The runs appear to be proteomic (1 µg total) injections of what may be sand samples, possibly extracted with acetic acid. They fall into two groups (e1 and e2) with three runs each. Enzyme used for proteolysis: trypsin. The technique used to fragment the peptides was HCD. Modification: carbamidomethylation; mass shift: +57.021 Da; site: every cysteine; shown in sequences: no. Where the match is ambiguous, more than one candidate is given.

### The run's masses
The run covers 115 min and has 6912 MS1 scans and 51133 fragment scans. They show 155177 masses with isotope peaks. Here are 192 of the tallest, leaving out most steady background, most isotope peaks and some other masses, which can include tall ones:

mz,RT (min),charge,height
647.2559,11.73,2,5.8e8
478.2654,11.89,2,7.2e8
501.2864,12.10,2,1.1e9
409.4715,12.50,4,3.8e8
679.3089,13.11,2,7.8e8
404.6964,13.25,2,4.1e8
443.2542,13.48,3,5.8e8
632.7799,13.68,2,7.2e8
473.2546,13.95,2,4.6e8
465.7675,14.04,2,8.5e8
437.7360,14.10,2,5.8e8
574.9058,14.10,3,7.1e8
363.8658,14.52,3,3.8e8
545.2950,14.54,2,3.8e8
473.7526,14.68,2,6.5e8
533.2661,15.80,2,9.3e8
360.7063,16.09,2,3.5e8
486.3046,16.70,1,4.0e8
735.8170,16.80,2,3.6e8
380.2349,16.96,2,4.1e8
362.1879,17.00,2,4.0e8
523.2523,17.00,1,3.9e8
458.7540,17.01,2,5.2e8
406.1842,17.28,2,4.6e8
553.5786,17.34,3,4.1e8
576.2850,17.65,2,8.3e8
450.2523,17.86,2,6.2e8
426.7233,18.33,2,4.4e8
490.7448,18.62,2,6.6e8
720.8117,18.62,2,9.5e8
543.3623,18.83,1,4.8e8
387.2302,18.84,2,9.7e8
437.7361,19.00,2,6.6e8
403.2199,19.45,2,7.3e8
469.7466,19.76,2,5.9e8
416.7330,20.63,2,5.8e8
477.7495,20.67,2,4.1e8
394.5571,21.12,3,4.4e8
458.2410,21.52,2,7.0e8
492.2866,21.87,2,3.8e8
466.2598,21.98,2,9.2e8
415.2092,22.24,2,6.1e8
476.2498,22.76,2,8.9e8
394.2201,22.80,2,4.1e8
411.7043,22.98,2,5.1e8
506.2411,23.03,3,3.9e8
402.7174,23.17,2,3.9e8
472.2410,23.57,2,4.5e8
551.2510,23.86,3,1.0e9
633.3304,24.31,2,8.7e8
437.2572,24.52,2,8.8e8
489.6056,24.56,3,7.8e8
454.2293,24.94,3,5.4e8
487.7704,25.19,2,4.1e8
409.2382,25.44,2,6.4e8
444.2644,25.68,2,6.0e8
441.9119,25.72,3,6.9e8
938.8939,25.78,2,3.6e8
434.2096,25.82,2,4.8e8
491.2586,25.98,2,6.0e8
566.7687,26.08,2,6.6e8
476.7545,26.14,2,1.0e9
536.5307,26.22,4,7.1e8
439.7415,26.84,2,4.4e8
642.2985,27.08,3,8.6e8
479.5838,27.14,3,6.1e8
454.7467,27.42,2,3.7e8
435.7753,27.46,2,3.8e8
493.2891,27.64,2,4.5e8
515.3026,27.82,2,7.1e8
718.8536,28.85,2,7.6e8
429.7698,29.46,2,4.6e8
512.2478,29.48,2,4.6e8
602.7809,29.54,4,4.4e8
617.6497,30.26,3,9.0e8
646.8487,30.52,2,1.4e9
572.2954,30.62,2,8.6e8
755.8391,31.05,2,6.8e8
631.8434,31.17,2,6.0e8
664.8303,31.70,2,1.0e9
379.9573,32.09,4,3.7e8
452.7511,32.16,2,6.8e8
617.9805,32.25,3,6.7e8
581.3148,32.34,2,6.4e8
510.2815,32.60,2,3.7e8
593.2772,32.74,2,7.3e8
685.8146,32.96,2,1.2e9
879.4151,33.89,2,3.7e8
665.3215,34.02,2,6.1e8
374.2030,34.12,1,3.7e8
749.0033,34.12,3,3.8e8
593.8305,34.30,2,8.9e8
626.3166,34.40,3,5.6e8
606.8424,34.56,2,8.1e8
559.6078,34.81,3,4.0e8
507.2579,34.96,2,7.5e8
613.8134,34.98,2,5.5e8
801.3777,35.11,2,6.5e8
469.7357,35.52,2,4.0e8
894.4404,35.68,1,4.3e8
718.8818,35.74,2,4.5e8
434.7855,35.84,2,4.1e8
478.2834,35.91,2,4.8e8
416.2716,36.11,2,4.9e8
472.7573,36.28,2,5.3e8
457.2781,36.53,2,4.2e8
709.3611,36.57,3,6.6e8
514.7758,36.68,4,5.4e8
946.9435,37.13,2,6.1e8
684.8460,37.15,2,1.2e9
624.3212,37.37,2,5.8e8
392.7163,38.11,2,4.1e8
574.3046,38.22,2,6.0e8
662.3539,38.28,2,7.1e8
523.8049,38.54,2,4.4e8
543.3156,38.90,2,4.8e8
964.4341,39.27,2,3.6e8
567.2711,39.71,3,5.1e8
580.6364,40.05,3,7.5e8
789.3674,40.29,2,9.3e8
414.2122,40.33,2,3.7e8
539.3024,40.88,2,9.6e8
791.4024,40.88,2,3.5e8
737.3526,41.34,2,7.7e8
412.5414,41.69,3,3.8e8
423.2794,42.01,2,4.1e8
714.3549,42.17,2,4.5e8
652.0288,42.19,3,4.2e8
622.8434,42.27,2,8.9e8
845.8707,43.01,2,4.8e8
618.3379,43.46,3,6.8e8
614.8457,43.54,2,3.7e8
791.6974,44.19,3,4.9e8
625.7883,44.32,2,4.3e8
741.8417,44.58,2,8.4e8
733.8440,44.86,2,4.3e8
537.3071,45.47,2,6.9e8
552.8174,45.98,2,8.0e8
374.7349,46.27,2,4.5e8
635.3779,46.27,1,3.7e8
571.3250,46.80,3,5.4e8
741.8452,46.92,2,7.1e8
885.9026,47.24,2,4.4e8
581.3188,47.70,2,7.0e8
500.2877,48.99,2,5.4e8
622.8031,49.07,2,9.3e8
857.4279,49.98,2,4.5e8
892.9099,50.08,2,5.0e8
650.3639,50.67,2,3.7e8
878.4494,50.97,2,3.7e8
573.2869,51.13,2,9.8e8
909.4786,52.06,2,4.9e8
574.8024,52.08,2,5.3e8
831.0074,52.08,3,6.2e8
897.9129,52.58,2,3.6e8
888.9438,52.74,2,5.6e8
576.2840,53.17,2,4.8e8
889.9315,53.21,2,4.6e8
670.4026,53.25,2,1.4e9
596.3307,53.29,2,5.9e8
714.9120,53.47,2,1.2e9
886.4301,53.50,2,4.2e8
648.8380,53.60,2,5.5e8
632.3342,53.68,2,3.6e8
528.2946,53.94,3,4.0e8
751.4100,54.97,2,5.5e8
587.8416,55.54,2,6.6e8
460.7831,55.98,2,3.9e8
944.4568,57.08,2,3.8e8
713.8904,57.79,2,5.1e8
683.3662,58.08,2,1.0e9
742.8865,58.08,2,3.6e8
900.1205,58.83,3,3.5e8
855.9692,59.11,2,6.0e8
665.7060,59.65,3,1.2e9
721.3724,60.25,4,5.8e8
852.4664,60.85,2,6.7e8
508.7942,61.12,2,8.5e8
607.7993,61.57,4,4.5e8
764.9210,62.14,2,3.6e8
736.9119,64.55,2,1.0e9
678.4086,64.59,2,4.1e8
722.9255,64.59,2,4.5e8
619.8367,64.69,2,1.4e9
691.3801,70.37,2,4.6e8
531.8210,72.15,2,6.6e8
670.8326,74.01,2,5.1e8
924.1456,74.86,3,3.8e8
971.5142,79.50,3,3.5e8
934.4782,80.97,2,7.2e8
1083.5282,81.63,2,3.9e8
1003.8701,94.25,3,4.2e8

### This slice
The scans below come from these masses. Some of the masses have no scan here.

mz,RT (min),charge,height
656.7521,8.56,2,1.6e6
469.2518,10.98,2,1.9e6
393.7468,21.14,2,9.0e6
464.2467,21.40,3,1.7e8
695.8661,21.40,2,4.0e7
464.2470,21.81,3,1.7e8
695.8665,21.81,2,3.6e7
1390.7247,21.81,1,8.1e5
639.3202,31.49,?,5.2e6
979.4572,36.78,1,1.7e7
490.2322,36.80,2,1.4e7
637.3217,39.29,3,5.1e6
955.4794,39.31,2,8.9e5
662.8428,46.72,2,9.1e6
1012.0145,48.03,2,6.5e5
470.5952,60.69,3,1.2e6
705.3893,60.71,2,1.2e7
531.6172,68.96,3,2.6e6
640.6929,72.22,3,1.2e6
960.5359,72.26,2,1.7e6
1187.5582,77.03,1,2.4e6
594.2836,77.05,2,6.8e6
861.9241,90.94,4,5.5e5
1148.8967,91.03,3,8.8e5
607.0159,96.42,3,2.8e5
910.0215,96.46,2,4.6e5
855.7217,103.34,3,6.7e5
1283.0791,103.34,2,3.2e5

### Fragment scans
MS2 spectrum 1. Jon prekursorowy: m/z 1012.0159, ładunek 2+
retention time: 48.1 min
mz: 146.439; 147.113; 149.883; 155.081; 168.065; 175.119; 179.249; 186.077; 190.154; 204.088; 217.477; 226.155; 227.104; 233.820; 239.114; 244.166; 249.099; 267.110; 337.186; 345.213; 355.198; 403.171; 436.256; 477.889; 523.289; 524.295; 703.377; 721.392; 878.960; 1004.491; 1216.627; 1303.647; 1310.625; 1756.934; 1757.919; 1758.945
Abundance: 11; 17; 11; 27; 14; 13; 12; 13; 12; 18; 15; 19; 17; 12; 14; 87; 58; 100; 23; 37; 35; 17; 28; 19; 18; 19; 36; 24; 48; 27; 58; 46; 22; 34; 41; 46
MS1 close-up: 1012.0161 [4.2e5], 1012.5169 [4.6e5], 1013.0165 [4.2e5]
Plausible peptides:
* EHPGLSVSPTLSDNMLTPK (prob. 0.90)
Fragment assignments: y1 at 147.113; internal PG at 155.081; y2-18 at 226.155; a2 at 239.114; y2 at 244.166; b2-18 at 249.099; b2 at 267.110; y3 at 345.213; internal PGLS at 355.198; b4-18 at 403.171; y6 at 703.377; y17^2+ at 878.960; y11 at 1216.627; y12 at 1303.647; y17 at 1756.934

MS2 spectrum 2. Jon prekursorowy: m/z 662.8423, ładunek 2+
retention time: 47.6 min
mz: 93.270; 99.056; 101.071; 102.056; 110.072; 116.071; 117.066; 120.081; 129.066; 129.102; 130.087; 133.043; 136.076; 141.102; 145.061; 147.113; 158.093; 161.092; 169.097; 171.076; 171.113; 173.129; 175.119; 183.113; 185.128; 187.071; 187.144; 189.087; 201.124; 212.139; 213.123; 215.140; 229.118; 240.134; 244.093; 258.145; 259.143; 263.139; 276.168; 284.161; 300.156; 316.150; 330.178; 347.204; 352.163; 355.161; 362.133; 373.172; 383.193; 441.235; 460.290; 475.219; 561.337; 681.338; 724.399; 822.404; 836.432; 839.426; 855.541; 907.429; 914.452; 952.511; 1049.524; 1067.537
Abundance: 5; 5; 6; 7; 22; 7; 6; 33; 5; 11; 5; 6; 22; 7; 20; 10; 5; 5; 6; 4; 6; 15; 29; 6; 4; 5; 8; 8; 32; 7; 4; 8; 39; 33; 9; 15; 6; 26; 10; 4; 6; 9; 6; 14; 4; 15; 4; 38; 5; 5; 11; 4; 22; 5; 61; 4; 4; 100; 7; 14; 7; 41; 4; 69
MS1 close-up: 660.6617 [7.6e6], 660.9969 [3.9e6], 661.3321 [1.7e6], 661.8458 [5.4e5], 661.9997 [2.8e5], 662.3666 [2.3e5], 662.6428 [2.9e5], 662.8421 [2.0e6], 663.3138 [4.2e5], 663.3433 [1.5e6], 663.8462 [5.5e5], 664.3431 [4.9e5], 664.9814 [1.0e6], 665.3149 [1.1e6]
Plausible peptides:
* GSIDIDYTLATR (prob. 0.99)
Fragment assignments: a2 at 117.066; imm(Y) at 136.076; b2 at 145.061; y1-17 at 158.093; internal SI-28 at 173.129; y1 at 175.119; internal SI-18 at 183.113; internal LA at 185.128; internal TL-28 at 187.144; internal SI at 201.124; internal TL at 215.140; internal ID at 229.118; b3-18 at 240.134; b3 at 258.145; y2-17 at 259.143; y2 at 276.168; internal SID at 316.150; y3-17 at 330.178; y3 at 347.204; b4-18 at 355.161; b4 at 373.172; y4 at 460.290; y5 at 561.337; y6 at 724.399; y7-17 at 822.404; y7 at 839.426; y8 at 952.511; b10 at 1049.524; y9 at 1067.537

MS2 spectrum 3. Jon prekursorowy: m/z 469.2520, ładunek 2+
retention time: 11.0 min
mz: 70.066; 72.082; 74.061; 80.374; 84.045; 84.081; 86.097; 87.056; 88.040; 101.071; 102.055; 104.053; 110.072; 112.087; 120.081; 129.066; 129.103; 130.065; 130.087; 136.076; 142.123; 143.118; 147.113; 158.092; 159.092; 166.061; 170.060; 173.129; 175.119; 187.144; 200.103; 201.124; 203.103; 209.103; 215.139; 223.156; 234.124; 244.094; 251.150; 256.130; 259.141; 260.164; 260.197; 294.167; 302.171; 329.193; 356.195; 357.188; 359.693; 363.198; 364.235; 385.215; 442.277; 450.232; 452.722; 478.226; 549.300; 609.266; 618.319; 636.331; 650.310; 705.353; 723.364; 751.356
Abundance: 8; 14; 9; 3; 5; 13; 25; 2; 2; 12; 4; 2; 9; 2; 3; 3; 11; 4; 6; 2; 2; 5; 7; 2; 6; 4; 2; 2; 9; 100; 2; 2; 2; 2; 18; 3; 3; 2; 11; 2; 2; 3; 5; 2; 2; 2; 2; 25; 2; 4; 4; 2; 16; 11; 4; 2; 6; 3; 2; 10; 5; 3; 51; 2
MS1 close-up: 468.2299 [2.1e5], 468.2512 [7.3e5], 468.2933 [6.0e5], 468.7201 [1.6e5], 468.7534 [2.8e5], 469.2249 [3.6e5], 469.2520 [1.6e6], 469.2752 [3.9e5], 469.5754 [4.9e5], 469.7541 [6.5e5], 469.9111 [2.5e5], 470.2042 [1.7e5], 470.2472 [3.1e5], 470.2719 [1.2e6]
Plausible peptides:
* TLSSVSSTR (prob. 0.99)
Fragment assignments: imm(V) at 72.082; a1 at 74.061; imm(L/I) at 86.097; imm(R-17) at 112.087; y1-17 at 158.092; internal LS-28 at 173.129; y1 at 175.119; a2 at 187.144; internal LS at 201.124; b2 at 215.139; y2-17 at 259.141; b3 at 302.171; y3 at 363.198; y4 at 450.232; y5 at 549.300; y6-18 at 618.319; y6 at 636.331; y7-18 at 705.353; y7 at 723.364

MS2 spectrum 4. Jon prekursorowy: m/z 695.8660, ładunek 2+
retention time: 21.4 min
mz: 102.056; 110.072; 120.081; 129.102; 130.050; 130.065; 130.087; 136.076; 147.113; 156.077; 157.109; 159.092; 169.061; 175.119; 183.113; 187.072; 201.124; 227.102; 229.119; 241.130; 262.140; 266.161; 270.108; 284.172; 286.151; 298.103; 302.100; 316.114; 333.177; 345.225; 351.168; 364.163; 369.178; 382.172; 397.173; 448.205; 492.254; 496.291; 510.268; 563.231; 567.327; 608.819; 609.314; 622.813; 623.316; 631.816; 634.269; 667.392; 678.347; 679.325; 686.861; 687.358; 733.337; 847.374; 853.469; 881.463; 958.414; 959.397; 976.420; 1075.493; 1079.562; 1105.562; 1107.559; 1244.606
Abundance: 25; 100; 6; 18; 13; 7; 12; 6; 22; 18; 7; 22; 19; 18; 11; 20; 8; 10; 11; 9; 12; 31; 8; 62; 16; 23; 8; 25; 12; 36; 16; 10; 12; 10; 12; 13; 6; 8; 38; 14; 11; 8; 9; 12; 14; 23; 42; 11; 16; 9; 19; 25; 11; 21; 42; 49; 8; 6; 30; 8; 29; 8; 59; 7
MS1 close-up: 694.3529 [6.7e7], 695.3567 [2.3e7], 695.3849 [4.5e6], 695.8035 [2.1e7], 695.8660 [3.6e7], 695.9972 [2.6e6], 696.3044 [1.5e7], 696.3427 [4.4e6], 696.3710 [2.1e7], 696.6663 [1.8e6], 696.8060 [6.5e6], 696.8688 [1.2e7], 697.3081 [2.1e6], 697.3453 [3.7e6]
Plausible peptides:
* REPLAQWPEHK (prob. 0.99)
Fragment assignments: imm(E) at 102.056; imm(H) at 110.072; y1-18 at 129.102; y1-17 at 130.087; y1 at 147.113; imm(W) at 159.092; internal EP at 227.102; y2-18 at 266.161; y2 at 284.172; b2 at 286.151; internal PEH at 364.163; y4-18 at 492.254; b4 at 496.291; y4 at 510.268; b5 at 567.327; b10^2+ at 622.813; b10^2+ isotope at 623.316; y5-17 at 679.325; prec-18^2+ at 686.861; prec-17^2+ at 687.358; a7 at 853.469; b7 at 881.463; a9 at 1079.562; b9 at 1107.559
Likely interfering peptide: EGEVENVADDADK (2+, m/z 695.80): b2 at 187.072; y2 at 262.140; b3 at 316.114; y3 at 333.177; y4 at 448.205; y5 at 563.231; y6 at 634.269; y7 at 733.337; y8 at 847.374; y9 at 976.420; y10 at 1075.493

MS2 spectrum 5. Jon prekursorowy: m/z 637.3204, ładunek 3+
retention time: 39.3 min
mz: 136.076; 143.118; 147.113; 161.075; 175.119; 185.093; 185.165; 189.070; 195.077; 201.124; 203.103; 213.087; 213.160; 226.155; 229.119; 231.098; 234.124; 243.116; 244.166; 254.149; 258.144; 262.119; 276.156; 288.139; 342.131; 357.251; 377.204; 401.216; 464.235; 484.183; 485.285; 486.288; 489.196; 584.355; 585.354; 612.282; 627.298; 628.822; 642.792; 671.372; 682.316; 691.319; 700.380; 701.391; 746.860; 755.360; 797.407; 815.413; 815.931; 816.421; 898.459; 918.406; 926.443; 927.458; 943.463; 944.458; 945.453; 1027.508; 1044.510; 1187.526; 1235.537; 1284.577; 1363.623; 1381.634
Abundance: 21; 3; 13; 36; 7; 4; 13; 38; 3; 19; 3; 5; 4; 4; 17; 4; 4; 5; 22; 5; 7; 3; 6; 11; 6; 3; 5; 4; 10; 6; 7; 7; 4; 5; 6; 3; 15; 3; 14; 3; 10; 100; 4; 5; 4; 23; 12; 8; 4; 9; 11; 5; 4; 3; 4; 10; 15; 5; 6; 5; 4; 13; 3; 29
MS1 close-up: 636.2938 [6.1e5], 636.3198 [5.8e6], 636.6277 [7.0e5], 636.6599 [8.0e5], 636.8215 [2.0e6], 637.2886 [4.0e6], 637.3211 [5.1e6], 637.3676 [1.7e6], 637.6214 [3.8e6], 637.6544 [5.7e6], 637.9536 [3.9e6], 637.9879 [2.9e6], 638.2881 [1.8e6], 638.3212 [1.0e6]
Plausible peptides:
* GMVIKPPCETGLYSTEK (prob. 0.99)
Fragment assignments: imm(Y) at 136.076; y1 at 147.113; a2 at 161.075; internal VI-28 at 185.165; b2 at 189.070; internal ET-28 at 203.103; internal ET-18 at 213.087; internal VI at 213.160; internal KP at 226.155; internal ET at 231.098; y2-18 at 258.144; y2 at 276.156; b3 at 288.139; y3 at 377.204; y4 at 464.235; internal PPCE at 484.183; y5 at 627.298; y11^2+ at 642.792; y12-18^2+ at 682.316; y12^2+ at 691.319; y13-17^2+ at 746.860; y13^2+ at 755.360; y7 at 797.407; y8 at 898.459; y10 at 1187.526; y11 at 1284.577; y12-18 at 1363.623; y12 at 1381.634

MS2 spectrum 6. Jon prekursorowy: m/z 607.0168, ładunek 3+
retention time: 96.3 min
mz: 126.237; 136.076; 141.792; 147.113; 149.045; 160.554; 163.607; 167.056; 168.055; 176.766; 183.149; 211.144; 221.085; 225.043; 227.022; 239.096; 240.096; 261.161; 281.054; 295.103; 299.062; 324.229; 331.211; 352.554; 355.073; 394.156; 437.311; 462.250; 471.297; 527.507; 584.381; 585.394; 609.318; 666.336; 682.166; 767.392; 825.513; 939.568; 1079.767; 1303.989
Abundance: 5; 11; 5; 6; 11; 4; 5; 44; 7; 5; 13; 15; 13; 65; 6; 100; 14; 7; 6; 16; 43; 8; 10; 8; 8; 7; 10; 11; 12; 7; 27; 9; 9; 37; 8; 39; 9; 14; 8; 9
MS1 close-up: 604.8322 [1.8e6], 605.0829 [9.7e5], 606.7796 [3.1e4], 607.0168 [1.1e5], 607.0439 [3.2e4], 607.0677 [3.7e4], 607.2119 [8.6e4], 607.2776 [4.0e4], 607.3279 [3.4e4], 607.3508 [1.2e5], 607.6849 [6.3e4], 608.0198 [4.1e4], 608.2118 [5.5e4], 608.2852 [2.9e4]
Plausible peptides:
* IPLLFLQNITGFMVGR (prob. 0.99)
Fragment assignments: a2 at 183.149; b2 at 211.144; b3 at 324.229; y3 at 331.211; b4 at 437.311; y4 at 462.250; internal PLLF at 471.297; b5 at 584.381; y5 at 609.318; y6 at 666.336; y7 at 767.392; b8 at 939.568

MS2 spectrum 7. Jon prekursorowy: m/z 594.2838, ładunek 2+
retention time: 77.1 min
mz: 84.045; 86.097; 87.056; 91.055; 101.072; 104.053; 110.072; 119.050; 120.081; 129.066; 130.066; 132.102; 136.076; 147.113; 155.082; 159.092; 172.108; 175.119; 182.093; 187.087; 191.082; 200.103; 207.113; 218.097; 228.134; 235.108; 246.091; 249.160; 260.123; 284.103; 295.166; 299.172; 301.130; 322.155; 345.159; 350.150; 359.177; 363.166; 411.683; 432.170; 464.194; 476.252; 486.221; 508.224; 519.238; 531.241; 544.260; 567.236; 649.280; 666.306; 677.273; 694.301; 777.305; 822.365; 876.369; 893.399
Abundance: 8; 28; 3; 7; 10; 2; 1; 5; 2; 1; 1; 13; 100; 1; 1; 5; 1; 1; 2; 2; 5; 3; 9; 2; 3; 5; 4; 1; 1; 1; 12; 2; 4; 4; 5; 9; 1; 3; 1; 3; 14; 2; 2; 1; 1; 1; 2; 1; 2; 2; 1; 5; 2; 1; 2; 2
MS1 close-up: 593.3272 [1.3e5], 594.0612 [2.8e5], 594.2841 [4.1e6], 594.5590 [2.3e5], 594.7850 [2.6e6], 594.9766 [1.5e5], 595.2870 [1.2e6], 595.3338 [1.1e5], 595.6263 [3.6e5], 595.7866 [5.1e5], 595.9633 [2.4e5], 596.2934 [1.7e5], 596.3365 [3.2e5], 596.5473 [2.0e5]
Plausible peptides:
* YWNMVQAYL (prob. 0.99)
Fragment assignments: imm(Q-17) at 84.045; imm(L/I) at 86.097; imm(N) at 87.056; imm(Q) at 101.072; imm(M) at 104.053; y1 at 132.102; imm(Y) at 136.076; imm(W) at 159.092; internal QA-28 at 172.108; internal QA at 200.103; internal AY-28 at 207.113; internal NM-28 at 218.097; internal VQ at 228.134; internal AY at 235.108; internal NM at 246.091; y2 at 295.166; internal VQA at 299.172; internal WN at 301.130; a2 at 322.155; internal NMV at 345.159; b2 at 350.150; internal MVQ at 359.177; internal QAY at 363.166; internal WNM at 432.170; b3 at 464.194; y4-18 at 476.252; internal WNMV at 531.241; a5 at 666.306; b5-17 at 677.273; b5 at 694.301; b6 at 822.365; b7-17 at 876.369; b7 at 893.399

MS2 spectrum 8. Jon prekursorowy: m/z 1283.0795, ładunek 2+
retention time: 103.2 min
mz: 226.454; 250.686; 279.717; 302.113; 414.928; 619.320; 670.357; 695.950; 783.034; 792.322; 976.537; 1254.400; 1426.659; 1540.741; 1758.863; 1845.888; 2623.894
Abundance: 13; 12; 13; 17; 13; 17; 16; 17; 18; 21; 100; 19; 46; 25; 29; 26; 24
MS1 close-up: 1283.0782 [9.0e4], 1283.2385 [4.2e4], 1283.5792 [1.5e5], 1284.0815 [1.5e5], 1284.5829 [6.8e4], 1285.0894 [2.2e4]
Plausible peptides:
* DWSANFSSMLGYDDPLFAELMR (prob. 0.60)
Fragment assignments: b2 at 302.113; y5 at 619.320; y8 at 976.537; y12 at 1426.659

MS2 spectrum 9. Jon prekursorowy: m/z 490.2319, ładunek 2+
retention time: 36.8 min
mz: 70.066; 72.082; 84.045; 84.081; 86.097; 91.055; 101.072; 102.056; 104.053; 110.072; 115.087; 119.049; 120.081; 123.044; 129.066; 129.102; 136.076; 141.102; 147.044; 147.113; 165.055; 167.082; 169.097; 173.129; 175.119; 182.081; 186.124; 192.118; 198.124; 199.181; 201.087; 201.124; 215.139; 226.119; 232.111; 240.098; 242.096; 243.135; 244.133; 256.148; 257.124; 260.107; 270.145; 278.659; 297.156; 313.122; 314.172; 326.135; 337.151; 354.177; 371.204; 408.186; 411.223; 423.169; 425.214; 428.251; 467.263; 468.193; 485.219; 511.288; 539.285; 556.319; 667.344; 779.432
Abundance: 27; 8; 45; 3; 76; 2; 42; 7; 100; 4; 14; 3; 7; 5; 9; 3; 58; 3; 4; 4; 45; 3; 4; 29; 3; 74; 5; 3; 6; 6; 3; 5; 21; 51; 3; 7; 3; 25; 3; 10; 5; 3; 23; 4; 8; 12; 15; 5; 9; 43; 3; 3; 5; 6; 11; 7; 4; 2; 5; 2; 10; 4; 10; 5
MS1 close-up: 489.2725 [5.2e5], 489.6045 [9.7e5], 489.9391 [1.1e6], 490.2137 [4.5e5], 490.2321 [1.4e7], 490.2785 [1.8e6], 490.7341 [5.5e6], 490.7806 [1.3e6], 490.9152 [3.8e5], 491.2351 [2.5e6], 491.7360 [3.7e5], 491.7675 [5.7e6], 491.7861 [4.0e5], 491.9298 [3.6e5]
Plausible peptides:
* LEAPQQMY (prob. 0.99)
Fragment assignments: imm(P) at 70.066; imm(E-18) at 84.045; imm(L/I) at 86.097; imm(Q) at 101.072; imm(E) at 102.056; imm(M) at 104.053; imm(Y) at 136.076; internal AP-28 at 141.102; internal AP at 169.097; y1 at 182.081; internal PQ-28 at 198.124; internal EA at 201.087; a2 at 215.139; internal PQ at 226.119; internal QM-28 at 232.111; b2 at 243.135; internal QQ at 257.124; internal QM at 260.107; internal APQ at 297.156; y2 at 313.122; b3 at 314.172; internal PQQ at 354.177; b4 at 411.223; y3-18 at 423.169; internal APQQ at 425.214; internal PQQM at 485.219; a5 at 511.288; b5 at 539.285; b6 at 667.344

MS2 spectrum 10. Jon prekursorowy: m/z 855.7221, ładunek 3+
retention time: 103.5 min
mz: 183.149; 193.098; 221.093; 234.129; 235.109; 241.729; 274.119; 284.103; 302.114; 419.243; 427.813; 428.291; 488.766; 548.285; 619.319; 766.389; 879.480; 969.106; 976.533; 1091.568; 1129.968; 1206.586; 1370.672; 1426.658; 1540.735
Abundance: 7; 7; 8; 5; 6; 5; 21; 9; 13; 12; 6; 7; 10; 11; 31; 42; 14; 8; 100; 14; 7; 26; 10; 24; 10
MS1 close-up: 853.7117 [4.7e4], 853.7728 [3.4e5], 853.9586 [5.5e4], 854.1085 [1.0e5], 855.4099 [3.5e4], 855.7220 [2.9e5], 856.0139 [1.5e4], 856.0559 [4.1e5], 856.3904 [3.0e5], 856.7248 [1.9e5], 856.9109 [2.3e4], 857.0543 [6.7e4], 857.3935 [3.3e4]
Plausible peptides:
* DWSANFSSMLGYDDPLFAELMR (prob. 0.90)
Fragment assignments: internal GY-28 at 193.098; internal GY at 221.093; internal FS at 235.109; a2 at 274.119; b2-18 at 284.103; b2 at 302.114; y3 at 419.243; y8^2+ at 488.766; y4 at 548.285; y5 at 619.319; y6 at 766.389; y7 at 879.480; y8 at 976.533; y9 at 1091.568; y10 at 1206.586; y12 at 1426.658

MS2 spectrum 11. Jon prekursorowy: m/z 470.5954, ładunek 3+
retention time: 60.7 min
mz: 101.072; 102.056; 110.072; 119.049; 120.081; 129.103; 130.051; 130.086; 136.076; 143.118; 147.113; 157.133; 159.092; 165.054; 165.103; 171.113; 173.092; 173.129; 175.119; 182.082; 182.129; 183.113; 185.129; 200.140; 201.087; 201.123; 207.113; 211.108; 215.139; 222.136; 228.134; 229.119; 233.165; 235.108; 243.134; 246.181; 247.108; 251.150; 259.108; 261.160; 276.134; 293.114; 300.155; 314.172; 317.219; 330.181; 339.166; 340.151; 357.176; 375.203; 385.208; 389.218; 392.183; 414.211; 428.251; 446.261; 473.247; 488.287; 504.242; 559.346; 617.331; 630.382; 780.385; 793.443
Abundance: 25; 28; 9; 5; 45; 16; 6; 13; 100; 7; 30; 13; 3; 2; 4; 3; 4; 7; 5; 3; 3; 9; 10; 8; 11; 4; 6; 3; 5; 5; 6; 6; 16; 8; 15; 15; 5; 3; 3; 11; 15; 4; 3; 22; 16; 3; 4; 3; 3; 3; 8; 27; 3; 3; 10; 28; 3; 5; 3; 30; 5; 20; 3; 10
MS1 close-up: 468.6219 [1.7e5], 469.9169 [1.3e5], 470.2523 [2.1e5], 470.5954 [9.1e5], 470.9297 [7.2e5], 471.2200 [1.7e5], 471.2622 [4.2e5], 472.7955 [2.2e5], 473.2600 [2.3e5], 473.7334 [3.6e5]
Plausible peptides:
* LFQVEYAIEAVK (prob. 0.99)
Fragment assignments: imm(Q) at 101.072; imm(E) at 102.056; imm(F) at 120.081; y1-18 at 129.103; y1-17 at 130.086; imm(Y) at 136.076; internal AV-28 at 143.118; y1 at 147.113; internal AI-28 at 157.133; internal AV at 171.113; internal EA-28 at 173.092; internal AI at 185.129; internal QV-28 at 200.140; internal EA at 201.087; internal VE-28 at 201.123; internal YA-28 at 207.113; internal VE-18 at 211.108; internal IE-28 at 215.139; internal QV at 228.134; internal VE at 229.119; a2 at 233.165; internal YA at 235.108; internal IE at 243.134; y2 at 246.181; b2 at 261.160; internal FQ at 276.134; internal EY at 293.114; internal EAV at 300.155; internal AIE at 314.172; y3 at 317.219; internal QVE-18 at 339.166; internal QVE at 357.176; internal FQV at 375.203; internal AIEA at 385.208; b3 at 389.218; internal VEY at 392.183; y4-18 at 428.251; y4 at 446.261; b4 at 488.287; internal FQVE at 504.242; y5 at 559.346; b5 at 617.331; y6 at 630.382; y7 at 793.443

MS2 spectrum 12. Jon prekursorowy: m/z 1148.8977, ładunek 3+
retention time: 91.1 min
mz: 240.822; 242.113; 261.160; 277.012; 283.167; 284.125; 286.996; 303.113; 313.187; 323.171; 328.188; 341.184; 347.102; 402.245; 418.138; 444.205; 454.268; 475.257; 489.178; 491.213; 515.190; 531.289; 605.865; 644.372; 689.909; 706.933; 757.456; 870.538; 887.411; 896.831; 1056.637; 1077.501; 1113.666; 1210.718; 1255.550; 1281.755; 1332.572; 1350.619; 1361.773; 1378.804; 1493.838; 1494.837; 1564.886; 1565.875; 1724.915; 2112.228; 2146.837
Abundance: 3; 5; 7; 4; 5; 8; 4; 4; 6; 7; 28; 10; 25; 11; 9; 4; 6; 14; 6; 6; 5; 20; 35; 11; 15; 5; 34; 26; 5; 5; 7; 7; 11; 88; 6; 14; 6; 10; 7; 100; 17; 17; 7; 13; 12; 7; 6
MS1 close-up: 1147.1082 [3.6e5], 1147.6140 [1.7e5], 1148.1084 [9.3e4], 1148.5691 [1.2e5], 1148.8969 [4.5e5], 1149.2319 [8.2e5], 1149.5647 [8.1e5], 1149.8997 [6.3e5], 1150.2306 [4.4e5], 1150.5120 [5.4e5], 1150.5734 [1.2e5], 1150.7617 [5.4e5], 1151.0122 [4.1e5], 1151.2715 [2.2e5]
Plausible peptides:
* DVLFLDDCVGSEVEAACADPAPGSVILLENLR (prob. 0.99)
Fragment assignments: internal PGS at 242.113; internal LF at 261.160; internal ADP at 284.125; internal AAC at 303.113; internal PAPG at 323.171; b3 at 328.188; internal PGSV at 341.184; internal CAD at 347.102; y3 at 402.245; internal ACAD at 418.138; internal PGSVI at 454.268; b4 at 475.257; internal FLDD at 491.213; y4 at 531.289; y11^2+ at 605.865; y5 at 644.372; y13^2+ at 689.909; y6 at 757.456; y7 at 870.538; y9 at 1056.637; b9 at 1077.501; y10 at 1113.666; y11 at 1210.718; y12 at 1281.755; b12-18 at 1332.572; y13-17 at 1361.773; y13 at 1378.804; y14 at 1493.838; y14 isotope at 1494.837; y15 at 1564.886; y16 at 1724.915

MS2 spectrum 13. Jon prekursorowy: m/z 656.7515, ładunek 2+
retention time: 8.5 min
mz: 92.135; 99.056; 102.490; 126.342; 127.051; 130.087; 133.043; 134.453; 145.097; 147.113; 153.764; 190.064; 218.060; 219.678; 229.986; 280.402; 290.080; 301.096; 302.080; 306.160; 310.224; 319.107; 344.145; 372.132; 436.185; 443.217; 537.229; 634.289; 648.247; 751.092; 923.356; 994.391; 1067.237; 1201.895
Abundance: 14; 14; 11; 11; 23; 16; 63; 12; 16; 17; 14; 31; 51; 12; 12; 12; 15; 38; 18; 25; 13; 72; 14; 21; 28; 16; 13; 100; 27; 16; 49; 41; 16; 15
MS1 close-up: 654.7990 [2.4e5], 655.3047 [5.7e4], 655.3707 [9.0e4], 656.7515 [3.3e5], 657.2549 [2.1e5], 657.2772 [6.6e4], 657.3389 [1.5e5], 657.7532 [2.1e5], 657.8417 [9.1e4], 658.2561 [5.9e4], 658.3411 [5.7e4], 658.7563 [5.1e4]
Plausible peptides:
* CGTACEPTCEK (prob. 0.99)
Fragment assignments: y1-17 at 130.087; a1 at 133.043; y1 at 147.113; a2 at 190.064; b2 at 218.060; internal CE at 290.080; b3-18 at 301.096; b3 at 319.107; b4-18 at 372.132; y3 at 436.185; y4 at 537.229; y5 at 634.289; prec-17^2+ at 648.247; y7 at 923.356; y8 at 994.391

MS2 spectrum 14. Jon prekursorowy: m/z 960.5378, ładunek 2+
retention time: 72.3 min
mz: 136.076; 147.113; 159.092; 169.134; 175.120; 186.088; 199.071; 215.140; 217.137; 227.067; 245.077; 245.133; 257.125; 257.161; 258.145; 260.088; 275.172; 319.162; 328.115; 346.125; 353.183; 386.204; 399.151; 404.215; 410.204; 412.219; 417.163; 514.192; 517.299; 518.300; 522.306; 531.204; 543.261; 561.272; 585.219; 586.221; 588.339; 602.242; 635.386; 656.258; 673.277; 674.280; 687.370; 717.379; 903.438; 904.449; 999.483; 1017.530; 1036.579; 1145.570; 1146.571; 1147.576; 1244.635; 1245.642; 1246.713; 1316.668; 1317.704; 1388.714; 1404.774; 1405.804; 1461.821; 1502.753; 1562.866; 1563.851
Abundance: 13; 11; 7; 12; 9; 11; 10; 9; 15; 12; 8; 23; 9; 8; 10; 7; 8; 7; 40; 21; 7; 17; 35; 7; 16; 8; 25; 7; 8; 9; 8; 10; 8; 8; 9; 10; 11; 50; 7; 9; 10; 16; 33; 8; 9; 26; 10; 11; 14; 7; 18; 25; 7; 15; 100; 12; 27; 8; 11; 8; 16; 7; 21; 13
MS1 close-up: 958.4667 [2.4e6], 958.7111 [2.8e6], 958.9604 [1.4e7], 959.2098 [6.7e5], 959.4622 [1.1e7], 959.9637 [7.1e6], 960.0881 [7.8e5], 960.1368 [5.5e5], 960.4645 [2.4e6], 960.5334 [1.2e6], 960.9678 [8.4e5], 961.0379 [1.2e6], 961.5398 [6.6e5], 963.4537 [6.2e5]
Plausible peptides:
* LMITGSAPLSTNVLTFVR (prob. 0.99)
Fragment assignments: y1 at 175.120; a2 at 217.137; b2 at 245.133; y2-17 at 257.161; y4 at 522.306; y5 at 635.386; y9 at 1036.579; y11 at 1246.713; y13 at 1404.774; y14 at 1461.821; y15 at 1562.866

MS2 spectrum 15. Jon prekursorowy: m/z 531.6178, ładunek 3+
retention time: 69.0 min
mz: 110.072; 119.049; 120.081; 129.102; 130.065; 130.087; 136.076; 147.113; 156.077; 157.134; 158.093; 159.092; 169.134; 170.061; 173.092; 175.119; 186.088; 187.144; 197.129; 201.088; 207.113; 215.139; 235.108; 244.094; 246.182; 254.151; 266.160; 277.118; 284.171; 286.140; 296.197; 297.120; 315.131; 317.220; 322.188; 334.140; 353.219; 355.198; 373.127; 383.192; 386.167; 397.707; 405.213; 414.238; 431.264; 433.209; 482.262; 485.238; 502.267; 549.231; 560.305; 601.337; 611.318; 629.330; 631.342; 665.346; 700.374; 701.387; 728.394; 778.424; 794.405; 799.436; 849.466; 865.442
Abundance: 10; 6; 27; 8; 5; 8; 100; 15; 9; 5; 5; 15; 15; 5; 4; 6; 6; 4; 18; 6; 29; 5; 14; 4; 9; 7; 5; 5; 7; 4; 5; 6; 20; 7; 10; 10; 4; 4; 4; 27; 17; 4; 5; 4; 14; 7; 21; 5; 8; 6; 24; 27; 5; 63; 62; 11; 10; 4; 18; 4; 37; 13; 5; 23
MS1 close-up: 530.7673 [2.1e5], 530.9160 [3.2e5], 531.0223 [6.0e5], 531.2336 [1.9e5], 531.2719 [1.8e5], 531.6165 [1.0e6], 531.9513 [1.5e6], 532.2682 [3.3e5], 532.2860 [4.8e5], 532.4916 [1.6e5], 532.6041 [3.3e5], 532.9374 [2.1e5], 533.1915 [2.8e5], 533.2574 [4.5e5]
Plausible peptides:
* VPVGEFVAYAENAVK (prob. 0.98)
Fragment assignments: imm(F) at 120.081; y1-18 at 129.102; y1-17 at 130.087; imm(Y) at 136.076; y1 at 147.113; internal NA-28 at 158.093; a2 at 169.134; internal AE-28 at 173.092; internal NA at 186.088; b2 at 197.129; internal AE at 201.088; internal AY-28 at 207.113; internal AY at 235.108; internal EN at 244.094; y2 at 246.182; internal PVG at 254.151; internal EF at 277.118; internal VGE at 286.140; b3 at 296.197; internal AEN-18 at 297.120; internal AEN at 315.131; y3 at 317.220; internal GEF at 334.140; b4 at 353.219; internal PVGE at 383.192; internal AENA at 386.167; y7^2+ at 397.707; internal VAYA at 405.213; y4-17 at 414.238; y4 at 431.264; internal VGEF at 433.209; b5 at 482.262; y5 at 560.305; a6 at 601.337; b6-18 at 611.318; b6 at 629.330; y6 at 631.342; b7 at 728.394; y7 at 794.405; b8 at 799.436; y8 at 865.442

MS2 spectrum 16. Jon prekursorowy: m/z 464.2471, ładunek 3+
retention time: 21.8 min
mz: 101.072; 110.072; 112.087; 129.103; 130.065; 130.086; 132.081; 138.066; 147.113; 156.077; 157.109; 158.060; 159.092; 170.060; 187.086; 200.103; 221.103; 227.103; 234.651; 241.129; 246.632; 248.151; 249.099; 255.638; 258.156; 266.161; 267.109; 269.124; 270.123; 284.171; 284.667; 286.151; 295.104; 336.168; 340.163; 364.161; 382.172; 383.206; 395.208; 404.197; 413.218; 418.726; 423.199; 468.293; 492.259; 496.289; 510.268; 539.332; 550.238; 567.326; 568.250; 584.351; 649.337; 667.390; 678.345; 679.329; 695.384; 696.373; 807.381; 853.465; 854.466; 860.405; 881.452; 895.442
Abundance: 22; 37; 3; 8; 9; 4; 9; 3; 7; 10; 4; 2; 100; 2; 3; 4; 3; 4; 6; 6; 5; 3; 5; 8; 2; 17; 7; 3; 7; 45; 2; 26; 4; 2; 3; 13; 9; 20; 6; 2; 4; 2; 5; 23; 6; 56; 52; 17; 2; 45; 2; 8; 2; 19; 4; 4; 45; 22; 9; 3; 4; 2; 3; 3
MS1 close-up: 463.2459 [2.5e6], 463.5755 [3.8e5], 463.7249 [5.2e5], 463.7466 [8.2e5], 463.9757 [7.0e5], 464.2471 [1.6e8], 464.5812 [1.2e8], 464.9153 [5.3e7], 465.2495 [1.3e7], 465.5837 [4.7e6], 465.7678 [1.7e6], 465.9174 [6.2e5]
Same neutral mass as scan 4, at another charge and at about the same time. The peaks in common include that scan's b2, b4, b5, y1, y2 and y4.
Plausible peptides:
* REPLAQWPEHK (prob. 0.99)
Fragment assignments: imm(Q) at 101.072; imm(H) at 110.072; imm(R-17) at 112.087; y1-18 at 129.103; y1-17 at 130.086; y1 at 147.113; imm(W) at 159.092; internal AQ at 200.103; internal EP at 227.103; y4-18^2+ at 246.632; internal EH-18 at 249.099; y4^2+ at 255.638; a2 at 258.156; y2-18 at 266.161; internal EH at 267.109; b2-17 at 269.124; y2 at 284.171; b2 at 286.151; y5-17^2+ at 340.163; internal PEH at 364.161; b3 at 383.206; y3-18 at 395.208; y6-17^2+ at 404.197; y3 at 413.218; a4 at 468.293; y4-18 at 492.259; b4 at 496.289; y4 at 510.268; a5 at 539.332; internal WPEH at 550.238; b5 at 567.326; a6 at 667.390; b6 at 695.384; y6-17 at 807.381; y7 at 895.442

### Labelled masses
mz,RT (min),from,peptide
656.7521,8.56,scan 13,CGTACEPTCEK
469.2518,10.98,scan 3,TLSSVSSTR
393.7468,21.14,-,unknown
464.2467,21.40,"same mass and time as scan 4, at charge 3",REPLAQWPEHK
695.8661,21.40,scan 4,REPLAQWPEHK
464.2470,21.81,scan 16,REPLAQWPEHK
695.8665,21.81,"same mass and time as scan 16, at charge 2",REPLAQWPEHK
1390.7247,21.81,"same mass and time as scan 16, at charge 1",REPLAQWPEHK
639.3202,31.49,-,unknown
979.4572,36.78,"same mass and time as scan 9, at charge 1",LEAPQQMY
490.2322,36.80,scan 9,LEAPQQMY
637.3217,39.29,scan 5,GMVIKPPCETGLYSTEK
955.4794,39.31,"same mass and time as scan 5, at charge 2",GMVIKPPCETGLYSTEK
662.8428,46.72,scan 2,GSIDIDYTLATR
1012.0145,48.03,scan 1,EHPGLSVSPTLSDNMLTPK
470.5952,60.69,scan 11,LFQVEYAIEAVK
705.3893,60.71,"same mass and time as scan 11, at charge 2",LFQVEYAIEAVK
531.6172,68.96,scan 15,VPVGEFVAYAENAVK
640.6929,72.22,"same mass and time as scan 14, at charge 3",LMITGSAPLSTNVLTFVR
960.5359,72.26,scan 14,LMITGSAPLSTNVLTFVR
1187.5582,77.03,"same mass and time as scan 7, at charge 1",YWNMVQAYL
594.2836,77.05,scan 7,YWNMVQAYL
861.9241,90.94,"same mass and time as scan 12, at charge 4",DVLFLDDCVGSEVEAACADPAPGSVILLENLR
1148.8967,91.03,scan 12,DVLFLDDCVGSEVEAACADPAPGSVILLENLR
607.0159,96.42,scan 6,IPLLFLQNITGFMVGR
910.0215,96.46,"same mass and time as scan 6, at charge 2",IPLLFLQNITGFMVGR
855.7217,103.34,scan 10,DWSANFSSMLGYDDPLFAELMR
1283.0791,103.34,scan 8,DWSANFSSMLGYDDPLFAELMR (uncertain)